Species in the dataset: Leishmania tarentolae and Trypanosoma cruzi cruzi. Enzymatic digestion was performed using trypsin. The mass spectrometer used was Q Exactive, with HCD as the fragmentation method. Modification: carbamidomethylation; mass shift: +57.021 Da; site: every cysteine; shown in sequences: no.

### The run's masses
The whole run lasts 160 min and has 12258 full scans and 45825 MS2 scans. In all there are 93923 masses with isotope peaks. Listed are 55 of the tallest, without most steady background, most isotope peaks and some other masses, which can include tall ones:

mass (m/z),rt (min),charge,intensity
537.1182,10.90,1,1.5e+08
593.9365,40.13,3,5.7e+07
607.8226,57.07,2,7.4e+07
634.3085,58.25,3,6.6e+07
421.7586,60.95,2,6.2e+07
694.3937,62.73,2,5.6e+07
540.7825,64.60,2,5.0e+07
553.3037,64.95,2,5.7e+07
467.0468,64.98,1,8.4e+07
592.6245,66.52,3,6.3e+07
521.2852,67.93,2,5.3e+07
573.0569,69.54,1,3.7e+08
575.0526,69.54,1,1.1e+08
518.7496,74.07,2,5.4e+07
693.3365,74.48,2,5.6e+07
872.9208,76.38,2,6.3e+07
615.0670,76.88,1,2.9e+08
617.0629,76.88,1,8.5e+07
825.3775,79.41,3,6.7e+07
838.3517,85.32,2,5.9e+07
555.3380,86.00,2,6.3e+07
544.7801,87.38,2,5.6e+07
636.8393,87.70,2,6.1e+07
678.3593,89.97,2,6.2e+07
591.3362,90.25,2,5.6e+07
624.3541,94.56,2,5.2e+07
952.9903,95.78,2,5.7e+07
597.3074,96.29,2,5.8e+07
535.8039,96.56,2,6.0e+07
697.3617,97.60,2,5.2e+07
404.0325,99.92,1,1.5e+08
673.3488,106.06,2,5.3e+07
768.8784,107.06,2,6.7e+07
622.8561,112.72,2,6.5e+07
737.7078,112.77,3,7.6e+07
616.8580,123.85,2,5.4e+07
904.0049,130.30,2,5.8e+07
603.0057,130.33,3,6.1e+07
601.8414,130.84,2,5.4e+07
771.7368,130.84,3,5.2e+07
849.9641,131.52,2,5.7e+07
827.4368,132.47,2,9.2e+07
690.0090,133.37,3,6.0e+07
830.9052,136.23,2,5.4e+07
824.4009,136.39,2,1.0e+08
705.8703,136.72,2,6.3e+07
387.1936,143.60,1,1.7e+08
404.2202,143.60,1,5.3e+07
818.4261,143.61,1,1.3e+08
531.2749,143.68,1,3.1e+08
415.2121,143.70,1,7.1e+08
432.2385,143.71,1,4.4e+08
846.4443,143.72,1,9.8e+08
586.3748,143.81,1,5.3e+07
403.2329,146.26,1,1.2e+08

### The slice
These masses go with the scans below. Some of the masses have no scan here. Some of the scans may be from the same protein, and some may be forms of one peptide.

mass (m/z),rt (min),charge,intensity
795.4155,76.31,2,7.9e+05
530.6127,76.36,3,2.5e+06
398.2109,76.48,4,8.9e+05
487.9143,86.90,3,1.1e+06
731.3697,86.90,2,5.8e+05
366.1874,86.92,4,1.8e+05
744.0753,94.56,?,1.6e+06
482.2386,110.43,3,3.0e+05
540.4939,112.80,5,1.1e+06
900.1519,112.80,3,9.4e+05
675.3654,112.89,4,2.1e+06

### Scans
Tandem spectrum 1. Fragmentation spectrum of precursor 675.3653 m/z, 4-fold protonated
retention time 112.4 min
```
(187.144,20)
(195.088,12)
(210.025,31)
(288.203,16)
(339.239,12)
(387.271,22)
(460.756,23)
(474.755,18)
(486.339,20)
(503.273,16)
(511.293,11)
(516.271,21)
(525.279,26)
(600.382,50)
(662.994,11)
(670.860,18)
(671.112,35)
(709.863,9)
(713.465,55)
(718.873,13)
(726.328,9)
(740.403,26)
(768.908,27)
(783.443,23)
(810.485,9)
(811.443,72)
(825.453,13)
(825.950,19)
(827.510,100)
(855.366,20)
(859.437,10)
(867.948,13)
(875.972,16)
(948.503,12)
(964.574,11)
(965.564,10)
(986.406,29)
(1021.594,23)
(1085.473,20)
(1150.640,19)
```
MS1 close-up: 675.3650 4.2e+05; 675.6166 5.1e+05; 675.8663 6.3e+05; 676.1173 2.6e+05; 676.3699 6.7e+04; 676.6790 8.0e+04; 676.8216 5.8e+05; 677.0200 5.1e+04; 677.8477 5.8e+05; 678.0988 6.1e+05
Labelled peaks: 195.088 = internal GH, 288.203 = y2, 387.271 = y3, 474.755 = b9^2+, 486.339 = y4, 511.293 = y9^2+, 516.271 = b10-18^2+, 525.279 = b10^2+, 600.382 = y5, 670.860 = p-18^4+, 671.112 = p-17^4+, 709.863 = b14-17^2+, 713.465 = y6, 740.403 = b7, 768.908 = y14^2+, 783.443 = a8, 810.485 = y7-17, 811.443 = b8, 825.453 = y15^2+, 825.950 = y15^2+ isotope, 827.510 = y7, 859.437 = b17-17^2+, 867.948 = b17^2+, 875.972 = y16^2+, 948.503 = b9, 964.574 = y8, 1021.594 = y9, 1150.640 = y10
Rank 1: AAVDRLNAHTLGSELEGHNLNVVIR, 0.99
Source protein: Superoxide dismutase, putative (LtaPh_3027600, A0A640KMR3)

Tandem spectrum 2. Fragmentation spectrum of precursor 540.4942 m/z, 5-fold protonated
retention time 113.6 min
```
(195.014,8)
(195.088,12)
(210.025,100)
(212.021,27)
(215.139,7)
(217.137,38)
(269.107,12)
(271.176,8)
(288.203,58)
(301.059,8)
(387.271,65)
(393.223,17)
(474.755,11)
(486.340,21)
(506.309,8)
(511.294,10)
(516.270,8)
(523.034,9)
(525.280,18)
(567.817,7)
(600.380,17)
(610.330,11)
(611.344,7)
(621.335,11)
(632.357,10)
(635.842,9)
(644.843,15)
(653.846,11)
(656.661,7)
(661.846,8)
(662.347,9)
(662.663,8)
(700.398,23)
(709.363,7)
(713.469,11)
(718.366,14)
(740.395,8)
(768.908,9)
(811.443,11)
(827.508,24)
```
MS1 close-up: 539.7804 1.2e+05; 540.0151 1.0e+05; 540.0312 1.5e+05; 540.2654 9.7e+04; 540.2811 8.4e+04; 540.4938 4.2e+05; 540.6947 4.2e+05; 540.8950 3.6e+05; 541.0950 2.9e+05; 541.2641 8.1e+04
The same neutral mass as scan 1, in a different charge state. Recurring here: scan 1's y2, y3, y4, y5, y6, y7, y9^2+ and y14^2+.
Labelled peaks: 195.088 = internal GH, 215.139 = internal TL, 271.176 = y2-17, 288.203 = y2, 387.271 = y3, 474.755 = b9^2+, 486.340 = y4, 511.294 = y9^2+, 516.270 = b10-18^2+, 525.280 = b10^2+, 600.380 = y5, 610.330 = b12^2+, 632.357 = y11^2+, 644.843 = b13-18^2+, 653.846 = b13^2+, 662.663 = b19^3+, 709.363 = b14-18^2+, 713.469 = y6, 718.366 = b14^2+, 740.395 = b7, 768.908 = y14^2+, 811.443 = b8, 827.508 = y7
Rank 1: AAVDRLNAHTLGSELEGHNLNVVIR, 0.99
Source protein: Superoxide dismutase, putative (LtaPh_3027600, A0A640KMR3)

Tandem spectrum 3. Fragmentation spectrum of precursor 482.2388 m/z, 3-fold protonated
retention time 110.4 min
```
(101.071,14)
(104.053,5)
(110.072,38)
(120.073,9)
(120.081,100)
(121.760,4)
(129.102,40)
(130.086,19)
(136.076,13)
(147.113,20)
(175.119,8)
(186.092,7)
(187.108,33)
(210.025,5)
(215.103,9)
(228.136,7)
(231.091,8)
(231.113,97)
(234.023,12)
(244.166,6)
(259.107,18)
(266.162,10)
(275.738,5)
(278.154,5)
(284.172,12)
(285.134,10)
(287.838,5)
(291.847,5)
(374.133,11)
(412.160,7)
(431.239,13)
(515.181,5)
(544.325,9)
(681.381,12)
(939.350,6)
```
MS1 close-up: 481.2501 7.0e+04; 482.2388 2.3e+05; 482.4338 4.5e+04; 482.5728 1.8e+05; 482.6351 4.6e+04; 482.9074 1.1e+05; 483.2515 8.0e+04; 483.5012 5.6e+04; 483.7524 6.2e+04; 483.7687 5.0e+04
Labelled peaks: 101.071 = imm(Q), 110.072 = imm(H), 120.081 = imm(F), 129.102 = y1-18, 130.086 = y1-17, 136.076 = imm(Y), 147.113 = y1, 187.108 = internal DV-28, 215.103 = internal DV, 228.136 = internal VQ, 231.113 = a2, 259.107 = b2, 266.162 = y2-18, 284.172 = y2, 285.134 = internal FH, 374.133 = b3, 431.239 = y3, 544.325 = y4, 681.381 = y5
Rank 1: (-17.03)-QFDVQYHIFHK, 0.99
Source protein: Superoxide dismutase, putative (LtaPh_3027600, A0A640KMR3)

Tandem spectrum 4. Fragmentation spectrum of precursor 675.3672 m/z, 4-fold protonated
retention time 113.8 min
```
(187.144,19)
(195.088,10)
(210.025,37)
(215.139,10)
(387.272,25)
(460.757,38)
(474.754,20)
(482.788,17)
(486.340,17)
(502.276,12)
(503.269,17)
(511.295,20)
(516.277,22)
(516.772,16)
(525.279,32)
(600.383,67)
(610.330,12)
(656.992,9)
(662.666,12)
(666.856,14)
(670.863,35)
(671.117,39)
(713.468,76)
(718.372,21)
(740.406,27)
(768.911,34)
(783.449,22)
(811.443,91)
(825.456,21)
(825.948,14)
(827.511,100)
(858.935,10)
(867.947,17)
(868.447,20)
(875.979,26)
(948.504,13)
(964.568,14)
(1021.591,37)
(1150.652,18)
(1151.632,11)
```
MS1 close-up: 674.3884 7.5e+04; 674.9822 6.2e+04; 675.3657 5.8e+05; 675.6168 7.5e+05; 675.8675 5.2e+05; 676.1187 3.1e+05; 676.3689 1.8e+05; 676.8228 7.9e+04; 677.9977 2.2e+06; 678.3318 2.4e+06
Same neutral mass as scan 2, in a different charge state and at about the same time. Recurring here: that scan's b19^3+, y3, y4, y5, y6, y7, y9^2+ and y14^2+.
Labelled peaks: 187.144 = internal TL-28, 195.088 = internal GH, 215.139 = internal TL, 387.272 = y3, 474.754 = b9^2+, 482.788 = y8^2+, 486.340 = y4, 511.295 = y9^2+, 516.277 = b10-18^2+, 525.279 = b10^2+, 600.383 = y5, 610.330 = b12^2+, 662.666 = b19^3+, 670.863 = p-18^4+, 671.117 = p-18^4+ isotope, 713.468 = y6, 718.372 = b14^2+, 740.406 = b7, 768.911 = y14^2+, 783.449 = a8, 811.443 = b8, 825.456 = y15^2+, 827.511 = y7, 858.935 = b17-18^2+, 867.947 = b17^2+, 868.447 = b17^2+ isotope, 875.979 = y16^2+, 948.504 = b9, 964.568 = y8, 1021.591 = y9
Rank 1: AAVDRLNAHTLGSELEGHNLNVVIR, 0.99
Source protein: Superoxide dismutase, putative (LtaPh_3027600, A0A640KMR3)

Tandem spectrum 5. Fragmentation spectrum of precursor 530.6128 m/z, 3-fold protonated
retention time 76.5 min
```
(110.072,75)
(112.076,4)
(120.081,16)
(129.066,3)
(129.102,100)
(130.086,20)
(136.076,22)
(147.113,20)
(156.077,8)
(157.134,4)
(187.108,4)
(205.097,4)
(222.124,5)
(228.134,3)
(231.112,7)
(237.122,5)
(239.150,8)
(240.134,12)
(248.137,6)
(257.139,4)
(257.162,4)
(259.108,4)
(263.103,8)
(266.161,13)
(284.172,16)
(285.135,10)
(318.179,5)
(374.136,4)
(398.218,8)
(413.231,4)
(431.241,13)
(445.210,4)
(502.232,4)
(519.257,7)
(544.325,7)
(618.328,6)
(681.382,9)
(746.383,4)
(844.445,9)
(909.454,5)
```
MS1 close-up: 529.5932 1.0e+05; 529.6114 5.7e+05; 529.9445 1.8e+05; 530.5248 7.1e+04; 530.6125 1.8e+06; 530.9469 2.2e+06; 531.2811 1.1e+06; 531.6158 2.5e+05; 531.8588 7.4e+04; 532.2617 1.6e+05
Relative to scan 3, the neutral mass is about 145.12 Da heavier. The peaks in common include scan 3's y1, y2, y3, y4 and y5. Moved by the same mass: that scan's b3 to 519.257 (b4 here).
Labelled peaks: 110.072 = imm(H), 120.081 = b2-18^2+, 129.102 = y1-18, 130.086 = y1-17, 136.076 = imm(Y), 147.113 = y1, 228.134 = internal VQ, 239.150 = b2-18, 240.134 = b2-17, 257.139 = internal FH-28, 257.162 = b2, 263.103 = internal FD, 266.161 = y2-18, 284.172 = y2, 285.135 = internal FH, 398.218 = internal HIF, 413.231 = y3-18, 431.241 = y3, 502.232 = b4-17, 519.257 = b4, 544.325 = y4, 618.328 = b5, 681.382 = y5, 746.383 = b6, 844.445 = y6, 909.454 = b7
Rank 1: KQFDVQYHIFHK, 0.99
Source protein: Superoxide dismutase, putative (LtaPh_3027600, A0A640KMR3)

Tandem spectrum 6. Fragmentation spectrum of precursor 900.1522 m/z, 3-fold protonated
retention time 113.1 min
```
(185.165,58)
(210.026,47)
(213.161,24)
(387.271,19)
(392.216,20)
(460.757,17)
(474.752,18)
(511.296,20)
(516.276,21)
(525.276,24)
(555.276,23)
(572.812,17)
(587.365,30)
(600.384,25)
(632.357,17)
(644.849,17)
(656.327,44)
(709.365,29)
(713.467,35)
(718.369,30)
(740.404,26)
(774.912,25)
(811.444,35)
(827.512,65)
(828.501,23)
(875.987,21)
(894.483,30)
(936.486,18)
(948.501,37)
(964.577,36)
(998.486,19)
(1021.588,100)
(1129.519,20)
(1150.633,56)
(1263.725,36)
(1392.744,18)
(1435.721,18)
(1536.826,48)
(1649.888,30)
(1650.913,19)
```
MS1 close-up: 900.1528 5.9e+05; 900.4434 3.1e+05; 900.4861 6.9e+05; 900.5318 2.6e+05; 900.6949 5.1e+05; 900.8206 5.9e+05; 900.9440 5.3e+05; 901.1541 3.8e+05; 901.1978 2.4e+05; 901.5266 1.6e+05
Same neutral mass as scan 2, in a different charge state. The peaks in common include that scan's b10^2+, b14^2+, y3, y5, y6, y7, y9^2+ and y11^2+.
Labelled peaks: 185.165 = internal VI-28, 213.161 = internal VI, 387.271 = y3, 474.752 = b9^2+, 511.296 = y9^2+, 516.276 = b10-18^2+, 525.276 = b10^2+, 572.812 = b11-18^2+, 600.384 = y5, 632.357 = y11^2+, 644.849 = b13-18^2+, 709.365 = b14-18^2+, 713.467 = y6, 718.369 = b14^2+, 740.404 = b7, 774.912 = b15^2+, 811.444 = b8, 827.512 = y7, 875.987 = y16^2+, 894.483 = p-17^3+, 936.486 = b18^2+, 948.501 = b9, 964.577 = y8, 1021.588 = y9, 1150.633 = y10, 1263.725 = y11, 1392.744 = y12, 1435.721 = b14, 1536.826 = y14, 1649.888 = y15
Rank 1: AAVDRLNAHTLGSELEGHNLNVVIR, 0.99
Source protein: Superoxide dismutase, putative (LtaPh_3027600, A0A640KMR3)

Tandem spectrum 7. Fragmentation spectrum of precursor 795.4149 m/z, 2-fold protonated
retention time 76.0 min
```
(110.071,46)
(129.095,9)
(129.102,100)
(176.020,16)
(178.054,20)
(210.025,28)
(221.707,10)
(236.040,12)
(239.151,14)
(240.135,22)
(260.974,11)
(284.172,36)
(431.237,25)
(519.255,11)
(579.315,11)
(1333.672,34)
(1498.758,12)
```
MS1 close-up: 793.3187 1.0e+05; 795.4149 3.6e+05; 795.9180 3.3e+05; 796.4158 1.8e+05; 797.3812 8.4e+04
The same neutral mass as scan 5, at another charge and at about the same time. Recurring here: that scan's b4, y2 and y3.
Labelled peaks: 110.071 = imm(H), 129.102 = y1-18, 239.151 = b2-18, 240.135 = b2-17, 284.172 = y2, 431.237 = y3, 519.255 = b4, 1333.672 = y10
Rank 1: KQFDVQYHIFHK, 0.90
Source protein: Superoxide dismutase, putative (LtaPh_3027600, A0A640KMR3)

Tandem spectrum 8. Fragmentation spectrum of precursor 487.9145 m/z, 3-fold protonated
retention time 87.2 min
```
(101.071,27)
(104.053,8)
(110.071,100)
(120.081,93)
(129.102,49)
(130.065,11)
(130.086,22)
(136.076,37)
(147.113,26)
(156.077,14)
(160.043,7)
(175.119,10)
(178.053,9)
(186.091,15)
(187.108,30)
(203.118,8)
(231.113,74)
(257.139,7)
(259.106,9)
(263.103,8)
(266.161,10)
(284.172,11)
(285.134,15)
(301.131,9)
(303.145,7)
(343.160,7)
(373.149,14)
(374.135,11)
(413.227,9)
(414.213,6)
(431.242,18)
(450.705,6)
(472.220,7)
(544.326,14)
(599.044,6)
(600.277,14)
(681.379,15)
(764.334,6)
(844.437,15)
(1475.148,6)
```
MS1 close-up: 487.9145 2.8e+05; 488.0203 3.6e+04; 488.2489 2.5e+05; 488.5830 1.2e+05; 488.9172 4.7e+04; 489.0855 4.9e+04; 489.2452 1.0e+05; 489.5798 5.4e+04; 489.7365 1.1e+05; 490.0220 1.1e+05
Relative to scan 3, the neutral mass is about 17.03 Da heavier. Recurring here: scan 3's y1, y2, y3, y4 and y5.
Labelled peaks: 101.071 = a1, 110.071 = imm(H), 120.081 = imm(F), 129.102 = y1-18, 130.086 = y1-17, 136.076 = imm(Y), 147.113 = y1, 257.139 = internal FH-28, 259.106 = b2-17, 263.103 = internal FD, 266.161 = y2-18, 284.172 = y2, 285.134 = internal FH, 301.131 = internal YH, 343.160 = internal DVQ, 373.149 = b3-18, 374.135 = b3-17, 413.227 = y3-18, 414.213 = y3-17, 431.242 = y3, 450.705 = b7-18^2+, 472.220 = b4-18, 544.326 = y4, 600.277 = b5-18, 681.379 = y5, 764.334 = b6-17, 844.437 = y6
Rank 1: QFDVQYHIFHK, 0.99
Source protein: Superoxide dismutase, putative (LtaPh_3027600, A0A640KMR3)

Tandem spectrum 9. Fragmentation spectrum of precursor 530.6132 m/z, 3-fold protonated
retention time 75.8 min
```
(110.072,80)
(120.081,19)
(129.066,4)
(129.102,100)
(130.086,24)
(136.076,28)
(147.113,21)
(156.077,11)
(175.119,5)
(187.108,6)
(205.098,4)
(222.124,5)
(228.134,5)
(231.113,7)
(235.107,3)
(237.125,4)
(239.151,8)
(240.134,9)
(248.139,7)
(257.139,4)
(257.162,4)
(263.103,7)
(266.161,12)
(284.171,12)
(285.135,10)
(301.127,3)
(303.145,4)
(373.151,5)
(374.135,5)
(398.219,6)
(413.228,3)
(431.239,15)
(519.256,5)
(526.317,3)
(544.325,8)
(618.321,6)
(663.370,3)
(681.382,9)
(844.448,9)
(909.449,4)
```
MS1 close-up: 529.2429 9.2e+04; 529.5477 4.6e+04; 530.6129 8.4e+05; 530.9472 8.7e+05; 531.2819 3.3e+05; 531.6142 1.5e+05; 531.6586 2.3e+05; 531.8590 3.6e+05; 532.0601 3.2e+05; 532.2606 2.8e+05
Same precursor as scan 5. Recurring here: that scan's b5, b7, y1, y2, y3, y4, y5 and y6.
Labelled peaks: 110.072 = imm(H), 120.081 = b2-18^2+, 129.102 = y1-18, 130.086 = y1-17, 136.076 = imm(Y), 147.113 = y1, 228.134 = internal VQ, 235.107 = internal FD-28, 239.151 = b2-18, 240.134 = b2-17, 257.139 = internal FH-28, 257.162 = b2, 263.103 = internal FD, 266.161 = y2-18, 284.171 = y2, 285.135 = internal FH, 301.127 = internal YH, 398.219 = internal HIF, 413.228 = y3-18, 431.239 = y3, 519.256 = b4, 526.317 = y4-18, 544.325 = y4, 618.321 = b5, 681.382 = y5, 844.448 = y6, 909.449 = b7
Rank 1: KQFDVQYHIFHK, 0.99
Source protein: Superoxide dismutase, putative (LtaPh_3027600, A0A640KMR3)

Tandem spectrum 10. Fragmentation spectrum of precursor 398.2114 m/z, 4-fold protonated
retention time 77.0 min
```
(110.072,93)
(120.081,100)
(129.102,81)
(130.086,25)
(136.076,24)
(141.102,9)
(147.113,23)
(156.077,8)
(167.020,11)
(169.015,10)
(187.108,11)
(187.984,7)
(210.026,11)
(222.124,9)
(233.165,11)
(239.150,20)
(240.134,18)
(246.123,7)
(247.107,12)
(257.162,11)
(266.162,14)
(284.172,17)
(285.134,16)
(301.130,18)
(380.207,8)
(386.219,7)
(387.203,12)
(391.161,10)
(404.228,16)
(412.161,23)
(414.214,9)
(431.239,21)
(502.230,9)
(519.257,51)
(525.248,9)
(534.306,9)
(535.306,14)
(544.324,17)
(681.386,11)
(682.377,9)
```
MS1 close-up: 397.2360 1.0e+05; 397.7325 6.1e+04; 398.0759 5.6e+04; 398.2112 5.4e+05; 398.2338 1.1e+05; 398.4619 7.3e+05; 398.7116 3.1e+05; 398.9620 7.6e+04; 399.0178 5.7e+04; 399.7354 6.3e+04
The same neutral mass as scan 5, at another charge and at about the same time. Shared peaks include scan 5's b2, b4, y1, y2, y3, y4 and y5.
Labelled peaks: 110.072 = imm(H), 120.081 = b2-18^2+, 129.102 = y1-18, 130.086 = y1-17, 136.076 = imm(Y), 147.113 = y1, 239.150 = b2-18, 240.134 = b2-17, 257.162 = b2, 266.162 = y2-18, 284.172 = y2, 285.134 = internal FH, 301.130 = internal YH, 386.219 = b3-18, 387.203 = b9^3+, 391.161 = internal QFD, 404.228 = b3, 414.214 = y3-17, 431.239 = y3, 502.230 = b4-17, 519.257 = b4, 544.324 = y4, 681.386 = y5
Rank 1: KQFDVQYHIFHK, 0.99
Source protein: Superoxide dismutase, putative (LtaPh_3027600, A0A640KMR3)

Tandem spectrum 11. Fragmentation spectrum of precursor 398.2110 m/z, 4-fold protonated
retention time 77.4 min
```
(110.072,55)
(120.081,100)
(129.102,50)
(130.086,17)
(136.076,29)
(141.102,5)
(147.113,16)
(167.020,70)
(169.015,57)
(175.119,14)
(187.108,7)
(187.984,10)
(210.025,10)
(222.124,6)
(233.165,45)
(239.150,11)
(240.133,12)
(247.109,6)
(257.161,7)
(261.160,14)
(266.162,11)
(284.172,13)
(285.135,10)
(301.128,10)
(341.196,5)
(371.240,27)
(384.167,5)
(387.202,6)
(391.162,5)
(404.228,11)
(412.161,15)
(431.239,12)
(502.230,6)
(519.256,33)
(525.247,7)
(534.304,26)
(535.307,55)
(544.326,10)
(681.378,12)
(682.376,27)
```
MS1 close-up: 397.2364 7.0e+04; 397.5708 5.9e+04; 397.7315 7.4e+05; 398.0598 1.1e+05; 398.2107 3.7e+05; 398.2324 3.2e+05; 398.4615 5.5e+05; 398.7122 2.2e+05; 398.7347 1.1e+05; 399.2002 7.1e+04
The same neutral mass as scan 7, at another charge. Recurring here: that scan's b4, y2 and y3.
Labelled peaks: 110.072 = imm(H), 120.081 = b2-18^2+, 129.102 = y1-18, 130.086 = y1-17, 136.076 = imm(Y), 147.113 = y1, 233.165 = internal IF-28, 239.150 = b2-18, 240.133 = b2-17, 257.161 = b2, 261.160 = internal IF, 266.162 = y2-18, 284.172 = y2, 285.135 = internal FH, 301.128 = internal YH, 341.196 = y5^2+, 387.202 = b9^3+, 391.162 = internal QFD, 404.228 = b3, 431.239 = y3, 502.230 = b4-17, 519.256 = b4, 544.326 = y4, 681.378 = y5
Rank 1: KQFDVQYHIFHK, 0.99
Source protein: Superoxide dismutase, putative (LtaPh_3027600, A0A640KMR3)

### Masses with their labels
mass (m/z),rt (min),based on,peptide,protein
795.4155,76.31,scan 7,KQFDVQYHIFHK,"Superoxide dismutase, putative (A0A640KMR3)"
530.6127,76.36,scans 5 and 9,KQFDVQYHIFHK,"Superoxide dismutase, putative (A0A640KMR3)"
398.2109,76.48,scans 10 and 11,KQFDVQYHIFHK,"Superoxide dismutase, putative (A0A640KMR3)"
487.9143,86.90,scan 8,QFDVQYHIFHK,"Superoxide dismutase, putative (A0A640KMR3)"
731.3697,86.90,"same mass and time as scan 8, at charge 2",QFDVQYHIFHK,"Superoxide dismutase, putative (A0A640KMR3)"
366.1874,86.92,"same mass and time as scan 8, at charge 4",QFDVQYHIFHK,"Superoxide dismutase, putative (A0A640KMR3)"
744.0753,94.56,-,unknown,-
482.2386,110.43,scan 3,(-17.03)-QFDVQYHIFHK,"Superoxide dismutase, putative (A0A640KMR3)"
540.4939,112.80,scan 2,AAVDRLNAHTLGSELEGHNLNVVIR,"Superoxide dismutase, putative (A0A640KMR3)"
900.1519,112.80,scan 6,AAVDRLNAHTLGSELEGHNLNVVIR,"Superoxide dismutase, putative (A0A640KMR3)"
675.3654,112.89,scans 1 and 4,AAVDRLNAHTLGSELEGHNLNVVIR,"Superoxide dismutase, putative (A0A640KMR3)"

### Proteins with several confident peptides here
- Scans 1, 2, 3, 4, 5, 6, 7, 8, 9, 10 and 11: 3 peptides of Superoxide dismutase, putative (LtaPh_3027600, A0A640KMR3). These scans cover residues 75-111 of its 268 residues.